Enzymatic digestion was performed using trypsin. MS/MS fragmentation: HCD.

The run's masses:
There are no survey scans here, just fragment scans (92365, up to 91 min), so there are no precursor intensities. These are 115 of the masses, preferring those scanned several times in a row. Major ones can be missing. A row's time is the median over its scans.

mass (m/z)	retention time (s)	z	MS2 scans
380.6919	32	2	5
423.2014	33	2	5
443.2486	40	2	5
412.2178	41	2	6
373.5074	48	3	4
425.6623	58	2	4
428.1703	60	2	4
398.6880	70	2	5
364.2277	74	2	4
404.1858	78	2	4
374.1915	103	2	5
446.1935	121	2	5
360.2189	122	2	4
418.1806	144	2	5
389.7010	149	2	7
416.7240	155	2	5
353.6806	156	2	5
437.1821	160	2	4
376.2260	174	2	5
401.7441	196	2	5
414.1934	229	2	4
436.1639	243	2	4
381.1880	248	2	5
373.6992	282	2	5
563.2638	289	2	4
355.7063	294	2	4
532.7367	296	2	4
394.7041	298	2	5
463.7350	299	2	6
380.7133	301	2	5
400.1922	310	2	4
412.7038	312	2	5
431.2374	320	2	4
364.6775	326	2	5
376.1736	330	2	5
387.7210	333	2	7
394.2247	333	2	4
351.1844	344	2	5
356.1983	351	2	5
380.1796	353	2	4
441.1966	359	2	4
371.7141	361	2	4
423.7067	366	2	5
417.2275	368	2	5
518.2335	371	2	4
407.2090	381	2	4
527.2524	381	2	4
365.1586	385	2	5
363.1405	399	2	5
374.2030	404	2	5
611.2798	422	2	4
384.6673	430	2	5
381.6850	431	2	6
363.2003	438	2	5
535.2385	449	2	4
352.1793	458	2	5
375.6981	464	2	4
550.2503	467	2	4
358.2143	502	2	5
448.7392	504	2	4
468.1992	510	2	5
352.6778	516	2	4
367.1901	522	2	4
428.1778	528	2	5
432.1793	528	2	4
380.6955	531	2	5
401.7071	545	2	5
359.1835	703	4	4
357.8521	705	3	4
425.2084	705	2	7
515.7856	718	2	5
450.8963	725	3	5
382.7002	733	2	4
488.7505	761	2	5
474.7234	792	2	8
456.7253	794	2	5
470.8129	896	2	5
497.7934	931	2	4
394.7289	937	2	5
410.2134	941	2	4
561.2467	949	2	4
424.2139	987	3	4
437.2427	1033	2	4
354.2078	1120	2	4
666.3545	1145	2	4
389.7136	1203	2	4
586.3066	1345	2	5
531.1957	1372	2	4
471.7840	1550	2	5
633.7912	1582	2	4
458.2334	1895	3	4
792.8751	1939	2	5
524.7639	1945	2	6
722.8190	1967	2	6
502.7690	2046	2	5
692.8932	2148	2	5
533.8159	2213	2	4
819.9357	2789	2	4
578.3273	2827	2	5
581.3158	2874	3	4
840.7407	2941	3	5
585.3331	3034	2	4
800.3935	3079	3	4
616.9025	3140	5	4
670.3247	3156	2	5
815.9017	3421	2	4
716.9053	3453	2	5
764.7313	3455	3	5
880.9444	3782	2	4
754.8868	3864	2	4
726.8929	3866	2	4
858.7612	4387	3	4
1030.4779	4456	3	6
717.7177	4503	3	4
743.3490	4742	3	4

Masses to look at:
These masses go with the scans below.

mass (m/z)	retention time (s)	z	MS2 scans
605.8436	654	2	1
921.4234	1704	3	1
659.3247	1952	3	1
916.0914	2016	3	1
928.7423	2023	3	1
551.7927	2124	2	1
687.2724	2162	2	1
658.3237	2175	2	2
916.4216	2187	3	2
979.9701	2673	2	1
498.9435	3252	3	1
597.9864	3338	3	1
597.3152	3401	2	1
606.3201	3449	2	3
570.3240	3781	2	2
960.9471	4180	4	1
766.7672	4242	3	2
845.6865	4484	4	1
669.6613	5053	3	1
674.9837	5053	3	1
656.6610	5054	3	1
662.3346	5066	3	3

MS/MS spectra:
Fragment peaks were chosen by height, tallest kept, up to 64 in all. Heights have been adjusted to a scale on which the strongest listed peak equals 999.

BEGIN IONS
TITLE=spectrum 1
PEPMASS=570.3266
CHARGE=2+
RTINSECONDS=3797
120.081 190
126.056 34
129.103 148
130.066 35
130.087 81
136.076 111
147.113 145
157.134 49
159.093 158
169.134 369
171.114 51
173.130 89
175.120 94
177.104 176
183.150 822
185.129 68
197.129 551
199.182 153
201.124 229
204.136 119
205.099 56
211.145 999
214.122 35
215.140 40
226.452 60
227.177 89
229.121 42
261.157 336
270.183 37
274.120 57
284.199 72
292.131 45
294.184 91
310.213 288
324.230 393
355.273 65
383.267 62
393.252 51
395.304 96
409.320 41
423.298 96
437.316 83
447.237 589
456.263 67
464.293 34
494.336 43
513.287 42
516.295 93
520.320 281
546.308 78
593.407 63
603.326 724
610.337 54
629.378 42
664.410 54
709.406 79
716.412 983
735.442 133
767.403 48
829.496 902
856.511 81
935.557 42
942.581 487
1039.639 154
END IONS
Suggested sequence: GFSIASIAVFK, 90%
Fragment assignments: 120.081 is imm(F), 129.103 is y1-H2O, 130.087 is y1-NH3, 147.113 is y1, 177.104 is a2, 205.099 is b2, 274.120 is b3-H2O, 292.131 is b3, 294.184 is y2, 393.252 is y3, 464.293 is y4, 664.410 is y6, 735.442 is y7, 935.557 is y9
Further peaks fit a co-eluting peptide: VPLILGVWGGK (2+, m/z 569.85): 197.129 is b2, 204.136 is y2, 261.157 is y3, 310.213 is b3, 423.298 is b4, 447.237 is y4, 546.308 is y5, 593.407 is b6, 603.326 is y6, 716.412 is y7, 829.496 is y8, 942.581 is y9, 1039.639 is y10

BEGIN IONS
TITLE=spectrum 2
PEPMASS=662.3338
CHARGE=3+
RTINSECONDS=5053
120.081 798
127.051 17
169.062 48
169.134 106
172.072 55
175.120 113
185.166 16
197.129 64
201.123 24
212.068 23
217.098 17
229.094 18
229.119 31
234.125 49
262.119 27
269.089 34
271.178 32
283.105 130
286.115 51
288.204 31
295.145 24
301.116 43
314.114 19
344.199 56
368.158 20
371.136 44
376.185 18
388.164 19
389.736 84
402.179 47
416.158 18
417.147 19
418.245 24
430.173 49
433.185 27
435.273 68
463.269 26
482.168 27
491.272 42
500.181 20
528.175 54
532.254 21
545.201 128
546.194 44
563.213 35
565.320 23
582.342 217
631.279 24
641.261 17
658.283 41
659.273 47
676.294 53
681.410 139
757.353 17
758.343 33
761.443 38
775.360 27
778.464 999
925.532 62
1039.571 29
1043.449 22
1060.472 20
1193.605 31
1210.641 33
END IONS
Suggested sequence: EGNFDLVGNNFPVFFIR, 99%
Fragment assignments: 120.081 is imm(F), 169.062 is b2-H2O, 169.134 is int PV-CO, 172.072 is int GN, 175.120 is y1, 197.129 is int PV, 201.123 is int DL-CO, 229.094 is int NN, 229.119 is int DL, 234.125 is int NF-CO, 262.119 is int NF, 271.178 is y2-NH3, 283.105 is b3-H2O, 286.115 is int GNN, 288.204 is y2, 295.145 is int FF, 301.116 is b3, 344.199 is int FPV, 376.185 is int FDL, 389.736 is y6 2+, 418.245 is y3-NH3, 430.173 is b4-H2O, 433.185 is int GNNF, 435.273 is y3, 463.269 is y7 2+, 545.201 is b5-H2O, 563.213 is b5, 565.320 is y4-NH3, 582.342 is y4, 658.283 is b6-H2O, 659.273 is b6-NH3, 676.294 is b6, 681.410 is y5, 757.353 is b7-H2O, 758.343 is b7-NH3, 761.443 is y6-NH3, 775.360 is b7, 778.464 is y6, 925.532 is y7, 1039.571 is y8, 1043.449 is b10-NH3, 1060.472 is b10, 1193.605 is y10-NH3, 1210.641 is y10

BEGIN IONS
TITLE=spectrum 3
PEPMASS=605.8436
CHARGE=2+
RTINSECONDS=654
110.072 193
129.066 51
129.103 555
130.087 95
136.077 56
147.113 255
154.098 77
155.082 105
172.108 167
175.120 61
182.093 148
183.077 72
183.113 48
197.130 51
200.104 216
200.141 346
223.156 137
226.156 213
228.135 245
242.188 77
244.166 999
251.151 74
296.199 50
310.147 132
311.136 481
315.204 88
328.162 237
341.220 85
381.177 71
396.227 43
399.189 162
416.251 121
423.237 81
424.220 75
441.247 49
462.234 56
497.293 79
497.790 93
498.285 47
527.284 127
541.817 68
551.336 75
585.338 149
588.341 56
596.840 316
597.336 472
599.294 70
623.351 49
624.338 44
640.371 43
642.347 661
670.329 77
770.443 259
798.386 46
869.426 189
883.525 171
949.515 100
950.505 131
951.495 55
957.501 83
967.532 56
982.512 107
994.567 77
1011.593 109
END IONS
Suggested sequence: QAQLKPETAPK, 99%
Fragment assignments: 129.103 is y1-H2O, 130.087 is y1-NH3, 147.113 is y1, 172.108 is a2, 182.093 is b2-H2O, 183.077 is b2-NH3, 200.104 is b2, 226.156 is y2-H2O, 242.188 is int LK, 244.166 is y2, 311.136 is b3-NH3, 315.204 is y3, 328.162 is b3, 399.189 is int PETA, 416.251 is y4, 423.237 is b4-H2O, 424.220 is b4-NH3, 441.247 is b4, 497.293 is y9-H2O 2+, 527.284 is y5-H2O, 541.817 is y10 2+, 551.336 is b5-H2O, 596.840 is p-H2O 2+, 597.336 is p-NH3 2+, 624.338 is y6-H2O, 642.347 is y6, 770.443 is y7, 883.525 is y8, 949.515 is b9-H2O, 950.505 is b9-NH3, 967.532 is b9, 994.567 is y9-NH3, 1011.593 is y9

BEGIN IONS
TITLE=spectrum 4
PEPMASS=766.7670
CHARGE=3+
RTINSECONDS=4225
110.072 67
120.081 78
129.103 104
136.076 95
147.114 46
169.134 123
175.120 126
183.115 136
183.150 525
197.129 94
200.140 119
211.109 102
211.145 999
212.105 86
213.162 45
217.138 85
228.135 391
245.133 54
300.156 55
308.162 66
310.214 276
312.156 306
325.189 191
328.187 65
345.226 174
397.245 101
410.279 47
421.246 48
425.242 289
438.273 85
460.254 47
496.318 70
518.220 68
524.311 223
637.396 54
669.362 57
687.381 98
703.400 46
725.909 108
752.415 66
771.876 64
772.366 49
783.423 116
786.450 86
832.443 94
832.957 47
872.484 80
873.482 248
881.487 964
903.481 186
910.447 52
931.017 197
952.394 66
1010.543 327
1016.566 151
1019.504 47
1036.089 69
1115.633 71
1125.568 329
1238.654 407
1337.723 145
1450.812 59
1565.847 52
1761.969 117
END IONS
Suggested sequence: none found

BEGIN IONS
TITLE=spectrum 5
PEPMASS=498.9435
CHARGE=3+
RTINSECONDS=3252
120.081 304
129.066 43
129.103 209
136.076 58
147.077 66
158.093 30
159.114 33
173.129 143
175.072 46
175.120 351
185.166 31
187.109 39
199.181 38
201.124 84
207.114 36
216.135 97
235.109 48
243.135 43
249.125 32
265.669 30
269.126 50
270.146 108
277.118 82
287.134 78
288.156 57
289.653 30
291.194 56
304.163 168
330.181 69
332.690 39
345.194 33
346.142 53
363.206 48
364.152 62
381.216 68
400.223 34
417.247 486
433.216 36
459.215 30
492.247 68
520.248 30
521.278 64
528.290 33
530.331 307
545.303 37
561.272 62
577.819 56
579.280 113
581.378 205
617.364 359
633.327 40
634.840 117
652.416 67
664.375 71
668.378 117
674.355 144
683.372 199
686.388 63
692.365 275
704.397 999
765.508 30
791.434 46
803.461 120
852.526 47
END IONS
Suggested sequence: SKFESLVGNLIER at M+3, 45% or SKFESLVGN[Deamidated]LIER at M+2, 35% or SKFESLVNGLIER at M+3, 5%
Fragment assignments for the first candidate: 120.081 is imm(F), 158.093 is y1-NH3, 173.129 is int SL-CO, 175.120 is y1, 201.124 is int SL, 216.135 is b2, 243.135 is int IE, 249.125 is int FE-CO, 265.669 is y4 2+, 277.118 is int FE, 287.134 is y2-NH3, 304.163 is y2, 345.194 is b3-H2O, 346.142 is int FES-H2O, 363.206 is b3, 364.152 is int FES, 400.223 is y3-NH3, 417.247 is y3, 492.247 is b4, 530.331 is y4, 561.272 is b5-H2O, 579.280 is b5, 674.355 is b6-H2O, 692.365 is b6, 791.434 is b7

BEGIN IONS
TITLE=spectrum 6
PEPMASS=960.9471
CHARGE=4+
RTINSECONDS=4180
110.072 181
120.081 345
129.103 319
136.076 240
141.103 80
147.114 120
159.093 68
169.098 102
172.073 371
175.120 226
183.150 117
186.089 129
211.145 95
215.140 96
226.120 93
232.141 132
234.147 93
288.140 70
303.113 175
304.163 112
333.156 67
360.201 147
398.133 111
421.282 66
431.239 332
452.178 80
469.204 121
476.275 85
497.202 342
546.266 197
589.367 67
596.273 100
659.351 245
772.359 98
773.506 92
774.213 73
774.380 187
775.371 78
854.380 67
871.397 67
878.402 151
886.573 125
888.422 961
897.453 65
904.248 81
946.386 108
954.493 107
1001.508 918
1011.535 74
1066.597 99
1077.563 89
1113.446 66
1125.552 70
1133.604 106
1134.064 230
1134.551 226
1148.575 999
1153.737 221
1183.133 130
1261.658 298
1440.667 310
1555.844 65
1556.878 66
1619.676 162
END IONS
Suggested sequence: ANFLSDDDFEPPLIPAETIPDPEDKKPEDWDER, 60%
Fragment assignments: 120.081 is imm(F), 159.093 is imm(W), 175.120 is y1, 186.089 is b2, 304.163 is y2, 333.156 is b3, 772.359 is y12 2+, 878.402 is y14 2+

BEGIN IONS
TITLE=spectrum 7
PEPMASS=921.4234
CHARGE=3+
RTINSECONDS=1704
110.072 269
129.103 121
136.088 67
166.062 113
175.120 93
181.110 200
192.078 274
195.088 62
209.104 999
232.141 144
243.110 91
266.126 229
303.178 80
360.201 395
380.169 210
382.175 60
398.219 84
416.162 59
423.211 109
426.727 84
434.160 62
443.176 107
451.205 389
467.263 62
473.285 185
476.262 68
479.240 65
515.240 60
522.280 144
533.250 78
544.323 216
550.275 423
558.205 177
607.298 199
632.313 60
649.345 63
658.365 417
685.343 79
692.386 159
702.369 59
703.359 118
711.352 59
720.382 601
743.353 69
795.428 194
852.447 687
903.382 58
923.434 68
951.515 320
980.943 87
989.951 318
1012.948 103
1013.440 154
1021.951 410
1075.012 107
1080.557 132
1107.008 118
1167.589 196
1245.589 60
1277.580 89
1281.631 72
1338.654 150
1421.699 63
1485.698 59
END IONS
Suggested sequence: AHGNAVGLPTEDDM[Oxidation]GNSEVGHNALGAGR, 99%
Fragment assignments: 110.072 is imm(H), 175.120 is y1, 181.110 is a2, 195.088 is int HG, 209.104 is b2, 232.141 is y2, 243.110 is int GNA, 266.126 is b3, 303.178 is y3, 360.201 is y4, 380.169 is b4, 398.219 is y8 2+, 423.211 is a5, 426.727 is y9 2+, 443.176 is int PTED, 451.205 is b5, 473.285 is y5, 476.262 is y10 2+, 522.280 is a6, 533.250 is b6-NH3, 544.323 is y6, 550.275 is b6, 558.205 is int PTEDD, 607.298 is b7, 632.313 is y13-H2O 2+, 658.365 is y7, 692.386 is a8, 702.369 is b8-H2O, 703.359 is b8-NH3, 711.352 is y15-CH4SO 2+, 720.382 is b8, 743.353 is y15 2+, 795.428 is y8, 852.447 is y9, 951.515 is y10, 989.951 is y20-CH4SO 2+, 1012.948 is y20-H2O 2+, 1013.440 is y20-NH3 2+, 1021.951 is y20 2+, 1080.557 is y11, 1107.008 is y22 2+, 1167.589 is y12, 1277.580 is b13, 1281.631 is y13, 1338.654 is y14, 1421.699 is y15-CH4SO, 1485.698 is y15

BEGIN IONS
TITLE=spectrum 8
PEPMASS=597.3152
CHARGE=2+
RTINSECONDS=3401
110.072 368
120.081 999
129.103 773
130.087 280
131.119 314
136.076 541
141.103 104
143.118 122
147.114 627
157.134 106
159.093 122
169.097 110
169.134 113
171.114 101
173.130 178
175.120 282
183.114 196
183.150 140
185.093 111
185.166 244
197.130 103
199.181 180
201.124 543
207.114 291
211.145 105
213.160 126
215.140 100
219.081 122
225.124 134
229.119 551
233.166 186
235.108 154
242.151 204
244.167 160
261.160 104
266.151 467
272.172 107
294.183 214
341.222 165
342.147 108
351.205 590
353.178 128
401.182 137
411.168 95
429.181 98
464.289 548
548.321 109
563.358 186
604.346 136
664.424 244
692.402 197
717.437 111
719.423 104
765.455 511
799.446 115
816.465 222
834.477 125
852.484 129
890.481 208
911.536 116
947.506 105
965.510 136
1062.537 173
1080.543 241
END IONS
Suggested sequence: IDMS[Dehydrated]TTVLGFK, 85%
Fragment assignments: 120.081 is imm(F), 129.103 is y1-H2O, 130.087 is y1-NH3, 143.118 is int LG-CO, 147.114 is y1, 171.114 is int LG, 185.166 is int VL-CO, 201.124 is a2, 213.160 is int VL, 229.119 is b2, 294.183 is y2, 342.147 is b3-H2O, 351.205 is y3, 411.168 is b4-H2O, 429.181 is b4, 464.289 is y4, 563.358 is y5, 765.455 is y7, 816.465 is y8-H2O, 834.477 is y8, 947.506 is y9-H2O, 965.510 is y9, 1062.537 is y10-H2O, 1080.543 is y10

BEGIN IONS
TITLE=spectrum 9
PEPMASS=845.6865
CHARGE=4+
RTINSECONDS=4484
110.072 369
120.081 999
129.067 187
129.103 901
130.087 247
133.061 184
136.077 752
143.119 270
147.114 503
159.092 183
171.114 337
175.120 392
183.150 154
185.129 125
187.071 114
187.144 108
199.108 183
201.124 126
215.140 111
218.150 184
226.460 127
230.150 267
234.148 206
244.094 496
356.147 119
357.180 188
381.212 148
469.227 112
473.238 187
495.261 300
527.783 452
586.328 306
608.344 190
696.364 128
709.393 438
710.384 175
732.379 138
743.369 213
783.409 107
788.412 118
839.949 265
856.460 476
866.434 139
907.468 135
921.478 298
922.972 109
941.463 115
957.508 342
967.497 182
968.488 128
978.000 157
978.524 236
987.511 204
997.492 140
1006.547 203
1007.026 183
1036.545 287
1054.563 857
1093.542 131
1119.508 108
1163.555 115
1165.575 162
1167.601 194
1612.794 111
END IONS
Suggested sequence: TKQDLPEELIFHINYLGADQPTFTLNFSK, 99%
Fragment assignments: 110.072 is imm(H), 120.081 is imm(F), 129.067 is int GA, 129.103 is y1-H2O, 130.087 is y1-NH3, 136.077 is imm(Y), 143.119 is int LG-CO, 147.114 is y1, 171.114 is int LG, 187.071 is int AD, 187.144 is int TL-CO, 199.108 is int PT, 215.140 is int TL, 230.150 is b2, 234.148 is y2, 244.094 is int QD, 356.147 is int PEE, 357.180 is int QDL, 381.212 is y3, 473.238 is b4, 495.261 is y4, 527.783 is b9 2+, 586.328 is b5, 608.344 is y5, 709.393 is y6, 839.949 is b14 2+, 856.460 is y7, 921.478 is b15 2+, 941.463 is b8, 957.508 is y8, 1006.547 is b17 2+, 1036.545 is b9-H2O, 1054.563 is y9, 1165.575 is y10-NH3

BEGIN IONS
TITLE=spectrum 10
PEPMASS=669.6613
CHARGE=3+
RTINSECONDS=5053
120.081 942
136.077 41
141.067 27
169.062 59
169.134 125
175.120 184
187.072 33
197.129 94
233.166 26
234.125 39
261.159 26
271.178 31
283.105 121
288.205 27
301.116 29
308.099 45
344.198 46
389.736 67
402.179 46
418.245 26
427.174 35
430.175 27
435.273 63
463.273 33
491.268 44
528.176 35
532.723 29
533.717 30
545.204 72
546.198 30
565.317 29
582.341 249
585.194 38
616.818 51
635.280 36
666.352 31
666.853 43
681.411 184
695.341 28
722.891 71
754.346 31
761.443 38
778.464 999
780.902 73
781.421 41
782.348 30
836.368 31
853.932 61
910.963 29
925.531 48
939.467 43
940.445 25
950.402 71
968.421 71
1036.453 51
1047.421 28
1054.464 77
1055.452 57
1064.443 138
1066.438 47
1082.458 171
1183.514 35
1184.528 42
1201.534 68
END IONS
Suggested sequence: no peptide assigned

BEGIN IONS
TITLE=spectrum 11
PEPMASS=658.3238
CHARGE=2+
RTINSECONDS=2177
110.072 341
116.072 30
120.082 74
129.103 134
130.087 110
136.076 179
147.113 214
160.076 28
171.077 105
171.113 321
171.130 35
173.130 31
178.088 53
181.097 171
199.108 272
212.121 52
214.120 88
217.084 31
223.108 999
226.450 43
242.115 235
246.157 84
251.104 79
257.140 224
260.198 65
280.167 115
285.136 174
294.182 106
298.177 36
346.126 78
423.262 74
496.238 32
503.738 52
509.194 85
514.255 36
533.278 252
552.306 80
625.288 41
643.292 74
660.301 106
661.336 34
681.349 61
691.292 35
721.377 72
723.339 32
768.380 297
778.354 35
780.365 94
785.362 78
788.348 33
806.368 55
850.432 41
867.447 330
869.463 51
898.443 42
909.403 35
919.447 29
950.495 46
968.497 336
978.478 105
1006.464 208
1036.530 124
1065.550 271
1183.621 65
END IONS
Suggested sequence: SYPTVSEEYLK, 99%
Fragment assignments: 129.103 is y1-H2O, 130.087 is y1-NH3, 136.076 is imm(Y), 147.113 is y1, 171.113 is int PT-CO, 181.097 is int PT-H2O, 199.108 is int PT, 217.084 is int SE, 223.108 is a2, 251.104 is b2, 260.198 is y2, 280.167 is int PTV-H2O, 298.177 is int PTV, 346.126 is int SEE, 423.262 is y3, 514.255 is int PTVSE, 533.278 is y9 2+, 552.306 is y4, 643.292 is int PTVSEE, 681.349 is y5, 768.380 is y6, 867.447 is y7, 950.495 is y8-H2O, 968.497 is y8, 1065.550 is y9

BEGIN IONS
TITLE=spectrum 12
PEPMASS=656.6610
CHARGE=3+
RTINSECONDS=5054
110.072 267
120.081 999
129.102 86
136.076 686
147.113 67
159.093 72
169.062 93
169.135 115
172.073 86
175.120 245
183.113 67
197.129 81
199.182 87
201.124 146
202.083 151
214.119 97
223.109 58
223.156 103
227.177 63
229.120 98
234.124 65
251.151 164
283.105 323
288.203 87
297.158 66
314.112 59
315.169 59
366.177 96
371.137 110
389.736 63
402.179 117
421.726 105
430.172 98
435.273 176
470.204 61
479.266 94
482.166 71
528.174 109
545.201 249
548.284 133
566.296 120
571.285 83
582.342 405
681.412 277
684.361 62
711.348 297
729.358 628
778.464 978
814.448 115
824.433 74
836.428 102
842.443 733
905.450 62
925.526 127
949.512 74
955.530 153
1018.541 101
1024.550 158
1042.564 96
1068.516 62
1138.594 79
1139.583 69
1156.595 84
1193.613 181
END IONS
Suggested sequence: EGNFDLVGNN[Ammonia-loss]FPVFFIR, 35% or EGNFDLVGN[Ammonia-loss]NFPVFFIR, 35%
Too few site-determining ions to place the modification firmly.
Fragment assignments for the first candidate: 120.081 is imm(F), 169.062 is b2-H2O, 175.120 is y1, 283.105 is b3-H2O, 288.203 is y2, 389.736 is y6 2+, 430.172 is b4-H2O, 435.273 is y3, 545.201 is b5-H2O, 582.342 is y4, 681.412 is y5, 778.464 is y6, 925.526 is y7, 1193.613 is y10

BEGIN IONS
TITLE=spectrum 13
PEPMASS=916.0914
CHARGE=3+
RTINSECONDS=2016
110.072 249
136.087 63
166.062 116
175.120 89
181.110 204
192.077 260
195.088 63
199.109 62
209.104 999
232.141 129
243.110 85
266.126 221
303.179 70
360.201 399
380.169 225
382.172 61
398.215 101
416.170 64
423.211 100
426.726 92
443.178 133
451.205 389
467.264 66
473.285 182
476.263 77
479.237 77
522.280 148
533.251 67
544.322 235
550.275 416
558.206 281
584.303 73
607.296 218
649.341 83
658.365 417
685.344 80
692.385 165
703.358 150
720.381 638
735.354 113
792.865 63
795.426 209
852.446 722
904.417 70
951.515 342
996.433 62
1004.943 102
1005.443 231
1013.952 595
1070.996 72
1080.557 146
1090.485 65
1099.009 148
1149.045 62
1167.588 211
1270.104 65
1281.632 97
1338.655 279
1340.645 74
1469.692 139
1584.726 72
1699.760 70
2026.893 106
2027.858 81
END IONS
Relative to scan 7, the neutral mass is about 16.00 Da lighter. Recurring here: scan 7's y9, y9 2+, y10, y10 2+, y11, y12, y13 and y14. Moved by the same mass, divided by the ion's charge: scan 7's y15 to 1469.692, y15 2+ to 735.354, y20 2+ to 1013.952, y22 2+ to 1099.009.
Suggested sequence: AHGNAVGLPTEDDMGNSEVGHNALGAGR, 99%
Fragment assignments: 110.072 is imm(H), 175.120 is y1, 181.110 is a2, 195.088 is int HG, 199.109 is int PT, 209.104 is b2, 232.141 is y2, 243.110 is int GNA, 266.126 is b3, 303.179 is y3, 360.201 is y4, 380.169 is b4, 398.215 is y8 2+, 423.211 is a5, 426.726 is y9 2+, 443.178 is int PTED, 451.205 is b5, 473.285 is y5, 476.263 is y10 2+, 522.280 is a6, 533.251 is b6-NH3, 544.322 is y6, 550.275 is b6, 558.206 is int PTEDD, 584.303 is y12 2+, 607.296 is b7, 658.365 is y7, 692.385 is a8, 703.358 is b8-NH3, 720.381 is b8, 735.354 is y15 2+, 792.865 is y16 2+, 795.426 is y8, 852.446 is y9, 951.515 is y10, 1004.943 is y20-H2O 2+, 1005.443 is y20-NH3 2+, 1013.952 is y20 2+, 1080.557 is y11, 1090.485 is y22-NH3 2+, 1099.009 is y22 2+, 1167.588 is y12, 1281.632 is y13, 1338.655 is y14, 1469.692 is y15, 1584.726 is y16, 1699.760 is y17, 2026.893 is y20

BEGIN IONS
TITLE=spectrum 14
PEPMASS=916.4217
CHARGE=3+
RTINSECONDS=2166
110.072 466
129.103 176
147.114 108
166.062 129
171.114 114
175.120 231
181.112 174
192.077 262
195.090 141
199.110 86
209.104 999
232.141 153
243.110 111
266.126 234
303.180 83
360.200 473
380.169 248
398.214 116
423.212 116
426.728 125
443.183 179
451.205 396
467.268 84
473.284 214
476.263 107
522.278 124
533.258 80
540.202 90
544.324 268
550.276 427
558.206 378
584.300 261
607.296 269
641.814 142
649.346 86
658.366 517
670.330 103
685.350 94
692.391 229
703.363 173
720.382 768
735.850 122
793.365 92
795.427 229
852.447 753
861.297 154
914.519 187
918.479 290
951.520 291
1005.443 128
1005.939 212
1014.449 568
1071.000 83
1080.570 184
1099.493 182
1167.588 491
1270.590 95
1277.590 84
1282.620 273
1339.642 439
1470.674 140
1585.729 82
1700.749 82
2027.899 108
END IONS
Compared with scan 13, this peptide measures about 0.99 Da heavier. Recurring here: that scan's y8 2+, y9, y9 2+, y10, y10 2+, y11, y12 and y12 2+. Shifted by that mass, divided by the ion's charge: that scan's y13 to 1282.620, y14 to 1339.642, y15 to 1470.674, y15 2+ to 735.850, y16 to 1585.729.
Suggested sequence: AHGNAVGLPTEDDMGN[Deamidated]SEVGHNALGAGR, 99%
Fragment assignments: 110.072 is imm(H), 171.114 is int AV, 175.120 is y1, 181.112 is a2, 195.090 is int HG, 199.110 is int PT, 209.104 is b2, 232.141 is y2, 243.110 is int GNA, 266.126 is b3, 303.180 is y3, 360.200 is y4, 380.169 is b4, 398.214 is y8 2+, 423.212 is a5, 426.728 is y9 2+, 443.183 is int PTED, 451.205 is b5, 473.284 is y5, 476.263 is y10 2+, 522.278 is a6, 533.258 is b6-NH3, 544.324 is y6, 550.276 is b6, 558.206 is int PTEDD, 584.300 is y12 2+, 607.296 is b7, 641.814 is y13 2+, 658.366 is y7, 670.330 is y14 2+, 692.391 is a8, 703.363 is b8-NH3, 720.382 is b8, 735.850 is y15 2+, 793.365 is y16 2+, 795.427 is y8, 852.447 is y9, 918.479 is b10, 951.520 is y10, 1005.443 is y20-H2O 2+, 1005.939 is y20-NH3 2+, 1014.449 is y20 2+, 1071.000 is y21 2+, 1080.570 is y11, 1099.493 is y22 2+, 1167.588 is y12, 1277.590 is b13, 1282.620 is y13, 1339.642 is y14, 1470.674 is y15, 1585.729 is y16, 1700.749 is y17, 2027.899 is y20

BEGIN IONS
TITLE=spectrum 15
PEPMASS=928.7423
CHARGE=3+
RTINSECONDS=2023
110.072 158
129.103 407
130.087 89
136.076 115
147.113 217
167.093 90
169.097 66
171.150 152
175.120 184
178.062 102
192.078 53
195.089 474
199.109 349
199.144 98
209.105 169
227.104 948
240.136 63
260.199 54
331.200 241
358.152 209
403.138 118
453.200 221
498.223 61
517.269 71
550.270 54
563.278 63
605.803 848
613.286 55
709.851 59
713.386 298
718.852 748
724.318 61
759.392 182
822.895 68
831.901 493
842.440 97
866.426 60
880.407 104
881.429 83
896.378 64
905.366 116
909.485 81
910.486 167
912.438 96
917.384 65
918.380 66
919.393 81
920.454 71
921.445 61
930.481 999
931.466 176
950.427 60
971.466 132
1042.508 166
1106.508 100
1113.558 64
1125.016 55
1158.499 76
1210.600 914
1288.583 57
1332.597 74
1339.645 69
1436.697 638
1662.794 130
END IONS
Suggested sequence: no reliable match

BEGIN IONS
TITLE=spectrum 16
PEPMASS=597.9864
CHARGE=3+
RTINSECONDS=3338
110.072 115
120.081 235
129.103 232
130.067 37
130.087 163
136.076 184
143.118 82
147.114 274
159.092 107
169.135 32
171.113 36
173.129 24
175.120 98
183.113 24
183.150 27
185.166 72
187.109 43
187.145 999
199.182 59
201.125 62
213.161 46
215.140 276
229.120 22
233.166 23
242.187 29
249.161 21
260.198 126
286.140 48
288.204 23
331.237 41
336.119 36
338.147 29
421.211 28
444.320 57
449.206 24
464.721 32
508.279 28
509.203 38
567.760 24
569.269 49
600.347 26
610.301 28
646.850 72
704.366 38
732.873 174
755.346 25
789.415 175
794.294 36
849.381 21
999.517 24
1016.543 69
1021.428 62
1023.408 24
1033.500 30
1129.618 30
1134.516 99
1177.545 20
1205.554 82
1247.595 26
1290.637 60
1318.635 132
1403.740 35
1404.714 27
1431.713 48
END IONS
Suggested sequence: TLIGDYLGERDDLALK, 99%
Fragment assignments: 129.103 is y1-H2O, 130.087 is y1-NH3, 136.076 is imm(Y), 143.118 is int IG-CO, 147.114 is y1, 171.113 is int IG, 187.145 is a2, 201.125 is int DL-CO, 215.140 is b2, 229.120 is int DL, 242.187 is y2-H2O, 260.198 is y2, 286.140 is int IGD, 331.237 is y3, 336.119 is int GDY, 444.320 is y4, 449.206 is int IGDY, 646.850 is y11 2+, 704.366 is y12 2+, 732.873 is y13 2+, 789.415 is y14 2+, 999.517 is y9-NH3, 1016.543 is y9, 1129.618 is y10

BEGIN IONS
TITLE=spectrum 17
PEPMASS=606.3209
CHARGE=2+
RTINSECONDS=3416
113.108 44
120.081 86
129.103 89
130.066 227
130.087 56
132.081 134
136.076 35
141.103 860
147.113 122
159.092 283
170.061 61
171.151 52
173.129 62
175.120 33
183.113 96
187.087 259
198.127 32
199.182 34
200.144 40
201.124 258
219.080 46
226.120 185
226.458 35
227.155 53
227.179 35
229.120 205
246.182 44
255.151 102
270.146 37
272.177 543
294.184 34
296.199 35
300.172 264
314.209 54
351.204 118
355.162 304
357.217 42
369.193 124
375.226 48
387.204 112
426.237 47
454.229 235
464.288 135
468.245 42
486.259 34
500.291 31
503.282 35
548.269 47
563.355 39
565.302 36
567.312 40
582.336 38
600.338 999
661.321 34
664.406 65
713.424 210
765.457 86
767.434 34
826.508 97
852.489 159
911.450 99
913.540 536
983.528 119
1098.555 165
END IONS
Relative to scan 8, the neutral mass is about 18.01 Da heavier. Shared peaks include that scan's b2, y1, y2, y3, y4, y5 and y7. Moved by the same mass: scan 8's y8 to 852.489, y9 to 983.528, y10 to 1098.555.
Suggested sequence: IDMSTTVLGFK, 99%
Fragment assignments: 120.081 is imm(F), 129.103 is y1-H2O, 130.087 is y1-NH3, 147.113 is y1, 201.124 is a2, 229.120 is b2, 294.184 is y2, 351.204 is y3, 464.288 is y4, 563.355 is y5, 664.406 is y6, 765.457 is y7, 852.489 is y8, 983.528 is y9, 1098.555 is y10
Further peaks fit a co-eluting peptide: LWSLLPQEVK (2+, m/z 606.85): 246.182 is y2, 300.172 is b2, 375.226 is y3, 387.204 is b3, 500.291 is b4, 503.282 is y4, 600.338 is y5, 713.424 is y6, 826.508 is y7, 913.540 is y8

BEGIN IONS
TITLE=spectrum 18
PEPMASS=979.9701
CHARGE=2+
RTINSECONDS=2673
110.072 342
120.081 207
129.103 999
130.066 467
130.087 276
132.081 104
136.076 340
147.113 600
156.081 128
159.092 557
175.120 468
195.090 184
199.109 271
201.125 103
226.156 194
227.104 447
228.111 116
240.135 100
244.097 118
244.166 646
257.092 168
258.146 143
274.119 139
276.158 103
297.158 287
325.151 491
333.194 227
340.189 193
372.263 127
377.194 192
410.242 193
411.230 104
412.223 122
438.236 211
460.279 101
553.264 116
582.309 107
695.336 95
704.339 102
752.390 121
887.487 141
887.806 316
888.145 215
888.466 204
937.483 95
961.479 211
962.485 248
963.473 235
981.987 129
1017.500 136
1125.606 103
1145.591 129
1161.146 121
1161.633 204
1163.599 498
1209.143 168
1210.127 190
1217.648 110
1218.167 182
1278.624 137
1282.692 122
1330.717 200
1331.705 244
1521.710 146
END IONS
Suggested sequence: [Gln->pyro-Glu]-QNVIDQDPEGKYEALEK, 99%
Fragment assignments: 129.103 is y1-H2O, 130.087 is y1-NH3, 136.076 is imm(Y), 147.113 is y1, 258.146 is y2-H2O, 276.158 is y2, 297.158 is a3, 325.151 is b3, 410.242 is a4, 412.223 is int PEGK, 438.236 is b4, 460.279 is y4, 553.264 is b5, 582.309 is y10 2+, 695.336 is y12-NH3 2+, 752.390 is y6, 1145.591 is y10-H2O, 1163.599 is y10, 1278.624 is y11, 1521.710 is y13

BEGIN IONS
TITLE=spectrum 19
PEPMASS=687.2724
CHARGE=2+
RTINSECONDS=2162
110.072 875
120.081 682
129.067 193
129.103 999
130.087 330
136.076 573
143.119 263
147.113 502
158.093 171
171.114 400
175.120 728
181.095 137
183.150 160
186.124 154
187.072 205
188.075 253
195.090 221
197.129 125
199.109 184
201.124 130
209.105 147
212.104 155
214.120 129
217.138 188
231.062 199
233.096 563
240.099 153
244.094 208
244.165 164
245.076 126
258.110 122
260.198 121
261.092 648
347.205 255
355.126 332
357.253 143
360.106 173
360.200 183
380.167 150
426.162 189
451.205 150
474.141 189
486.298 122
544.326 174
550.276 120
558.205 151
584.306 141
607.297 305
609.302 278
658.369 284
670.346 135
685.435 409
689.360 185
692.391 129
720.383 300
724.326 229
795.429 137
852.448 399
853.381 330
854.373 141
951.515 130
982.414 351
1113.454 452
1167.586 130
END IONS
Suggested sequence: MEMEEDFDATR, 99%
Fragment assignments: 120.081 is imm(F), 158.093 is y1-NH3, 175.120 is y1, 233.096 is a2, 261.092 is b2, 347.205 is y3, 609.302 is y5, 724.326 is y6, 853.381 is y7, 982.414 is y8, 1113.454 is y9

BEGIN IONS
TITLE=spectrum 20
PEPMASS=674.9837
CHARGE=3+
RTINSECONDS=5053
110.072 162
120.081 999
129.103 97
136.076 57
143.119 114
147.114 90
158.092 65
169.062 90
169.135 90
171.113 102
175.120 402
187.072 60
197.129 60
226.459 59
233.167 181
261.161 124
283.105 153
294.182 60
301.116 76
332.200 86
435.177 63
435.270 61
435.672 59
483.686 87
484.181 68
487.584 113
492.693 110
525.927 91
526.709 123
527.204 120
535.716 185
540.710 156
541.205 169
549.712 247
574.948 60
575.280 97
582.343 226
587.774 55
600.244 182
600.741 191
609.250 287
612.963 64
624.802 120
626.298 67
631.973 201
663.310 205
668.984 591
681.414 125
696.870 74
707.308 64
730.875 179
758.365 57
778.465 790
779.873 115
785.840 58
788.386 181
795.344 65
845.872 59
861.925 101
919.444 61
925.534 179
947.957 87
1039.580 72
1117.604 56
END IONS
Suggested sequence: unknown

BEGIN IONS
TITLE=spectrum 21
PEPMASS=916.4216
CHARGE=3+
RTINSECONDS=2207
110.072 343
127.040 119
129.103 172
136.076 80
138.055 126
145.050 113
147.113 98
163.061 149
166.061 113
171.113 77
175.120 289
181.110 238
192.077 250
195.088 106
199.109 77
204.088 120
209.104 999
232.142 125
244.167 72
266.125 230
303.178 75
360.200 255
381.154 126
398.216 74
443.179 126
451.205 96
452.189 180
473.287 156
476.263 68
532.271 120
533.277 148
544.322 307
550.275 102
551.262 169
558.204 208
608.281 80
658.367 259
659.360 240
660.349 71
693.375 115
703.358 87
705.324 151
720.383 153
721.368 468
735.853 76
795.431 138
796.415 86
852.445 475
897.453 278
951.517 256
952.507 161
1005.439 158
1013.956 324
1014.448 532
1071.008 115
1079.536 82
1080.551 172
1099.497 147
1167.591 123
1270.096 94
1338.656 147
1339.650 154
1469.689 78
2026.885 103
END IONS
The same precursor as scan 14. A modification may sit on another residue here, which would move the fragments between the two sites. Shared peaks include scan 14's y7, y8, y8 2+, y9, y10, y10 2+, y11 and y12.
Suggested sequence: AHGN[Deamidated]AVGLPTEDDMGNSEVGHNALGAGR, 75% or AHGNAVGLPTEDDMGN[Deamidated]SEVGHNALGAGR, 10%
Too few site-determining ions to place the modification firmly.
Fragment assignments for the first candidate: 110.072 is imm(H), 171.113 is int AV, 175.120 is y1, 181.110 is a2, 195.088 is int HG, 199.109 is int PT, 209.104 is b2, 232.142 is y2, 266.125 is b3, 303.178 is y3, 360.200 is y4, 381.154 is b4, 398.216 is y8 2+, 443.179 is int PTED, 452.189 is b5, 473.287 is y5, 476.263 is y10 2+, 532.271 is y11-NH3 2+, 544.322 is y6, 551.262 is b6, 558.204 is int PTEDD, 608.281 is b7, 658.367 is y7, 693.375 is a8, 703.358 is b8-H2O, 721.368 is b8, 795.431 is y8, 852.445 is y9, 951.517 is y10, 1005.439 is y20-NH3 2+, 1013.956 is y20 2+, 1080.551 is y11, 1167.591 is y12, 1270.096 is y26 2+, 1338.656 is y14, 1339.650 is y14 iso1, 1469.689 is y15, 2026.885 is y20

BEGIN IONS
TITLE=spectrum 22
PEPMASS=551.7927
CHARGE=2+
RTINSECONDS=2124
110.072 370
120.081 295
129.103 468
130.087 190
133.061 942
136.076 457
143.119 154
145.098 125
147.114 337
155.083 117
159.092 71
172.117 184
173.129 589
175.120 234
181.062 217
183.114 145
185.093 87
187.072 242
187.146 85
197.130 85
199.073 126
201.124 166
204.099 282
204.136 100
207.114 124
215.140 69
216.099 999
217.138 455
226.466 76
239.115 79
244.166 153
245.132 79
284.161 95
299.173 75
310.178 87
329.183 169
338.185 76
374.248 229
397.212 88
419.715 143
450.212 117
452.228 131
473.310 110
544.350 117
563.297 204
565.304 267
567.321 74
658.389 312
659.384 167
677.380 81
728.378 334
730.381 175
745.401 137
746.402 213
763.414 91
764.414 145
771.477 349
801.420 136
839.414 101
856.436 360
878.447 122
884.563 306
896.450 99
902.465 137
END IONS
Suggested sequence: SLTAYGISYK, 95%
Fragment assignments: 129.103 is y1-H2O, 130.087 is y1-NH3, 136.076 is imm(Y), 147.114 is y1, 173.129 is a2, 183.114 is b2-H2O, 201.124 is b2, 284.161 is y5 2+, 310.178 is y2, 397.212 is y3, 567.321 is y5, 730.381 is y6, 801.420 is y7, 902.465 is y8

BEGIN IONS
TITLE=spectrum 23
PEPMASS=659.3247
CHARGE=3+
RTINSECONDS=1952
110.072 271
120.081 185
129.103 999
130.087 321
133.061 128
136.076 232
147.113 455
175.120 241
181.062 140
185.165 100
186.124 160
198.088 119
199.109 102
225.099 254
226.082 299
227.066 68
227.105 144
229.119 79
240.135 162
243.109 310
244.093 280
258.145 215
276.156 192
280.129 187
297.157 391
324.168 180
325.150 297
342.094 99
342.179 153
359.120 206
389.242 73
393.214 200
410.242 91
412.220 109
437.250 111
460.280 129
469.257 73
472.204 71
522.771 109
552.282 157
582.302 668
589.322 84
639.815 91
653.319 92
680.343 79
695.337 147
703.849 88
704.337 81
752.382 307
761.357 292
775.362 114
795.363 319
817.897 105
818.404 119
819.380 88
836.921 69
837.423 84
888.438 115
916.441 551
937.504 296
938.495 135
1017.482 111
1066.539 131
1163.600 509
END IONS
Against scan 18, the neutral mass is about 17.03 Da heavier. Shared peaks include scan 18's y1, y2, y4, y6, y10 and y10 2+. Shifted by that mass: that scan's b3 to 342.179.
Suggested sequence: QNVIDQDPEGKYEALEK, 99%
Fragment assignments: 129.103 is y1-H2O, 130.087 is y1-NH3, 136.076 is imm(Y), 147.113 is y1, 186.124 is int GK, 199.109 is int PE-CO, 225.099 is b2-H2O, 226.082 is b2-NH3, 227.105 is int PE, 229.119 is int ID, 243.109 is b2, 244.093 is int DQ, 258.145 is y2-H2O, 276.156 is y2, 324.168 is b3-H2O, 325.150 is b3-NH3, 342.179 is b3, 359.120 is int DQD, 389.242 is y3, 412.220 is int PEGK, 437.250 is b4-H2O, 460.280 is y4, 469.257 is y8 2+, 472.204 is int IDQD, 552.282 is b5-H2O, 582.302 is y10 2+, 589.322 is y5, 639.815 is y11 2+, 653.319 is p-H2O 3+, 680.343 is b6-H2O, 695.337 is y12-NH3 2+, 703.849 is y12 2+, 752.382 is y6, 761.357 is y13 2+, 795.363 is b7-H2O, 817.897 is y14 2+, 818.404 is y14 2+ iso1, 937.504 is y8, 1066.539 is y9, 1163.600 is y10

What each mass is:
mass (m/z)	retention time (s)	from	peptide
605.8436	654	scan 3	QAQLKPETAPK
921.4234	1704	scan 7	AHGNAVGLPTEDDM[Oxidation]GNSEVGHNALGAGR
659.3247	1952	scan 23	QNVIDQDPEGKYEALEK
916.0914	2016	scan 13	AHGNAVGLPTEDDMGNSEVGHNALGAGR
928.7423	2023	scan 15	unlabelled
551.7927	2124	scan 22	SLTAYGISYK
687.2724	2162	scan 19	MEMEEDFDATR
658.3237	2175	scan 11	SYPTVSEEYLK
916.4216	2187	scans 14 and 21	AHGNAVGLPTEDDMGN[Deamidated]SEVGHNALGAGR
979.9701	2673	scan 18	[Gln->pyro-Glu]-QNVIDQDPEGKYEALEK
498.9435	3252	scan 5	SKFESLVGNLIER at M+3 (uncertain)
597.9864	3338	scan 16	TLIGDYLGERDDLALK
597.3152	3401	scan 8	IDMS[Dehydrated]TTVLGFK
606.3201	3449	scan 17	IDMSTTVLGFK
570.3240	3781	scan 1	GFSIASIAVFK
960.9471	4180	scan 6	ANFLSDDDFEPPLIPAETIPDPEDKKPEDWDER (uncertain)
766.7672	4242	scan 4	unlabelled
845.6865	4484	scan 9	TKQDLPEELIFHINYLGADQPTFTLNFSK
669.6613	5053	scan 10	unlabelled
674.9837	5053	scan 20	unlabelled
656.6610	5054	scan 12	EGNFDLVGNN[Ammonia-loss]FPVFFIR (only a guess)
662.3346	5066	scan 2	EGNFDLVGNNFPVFFIR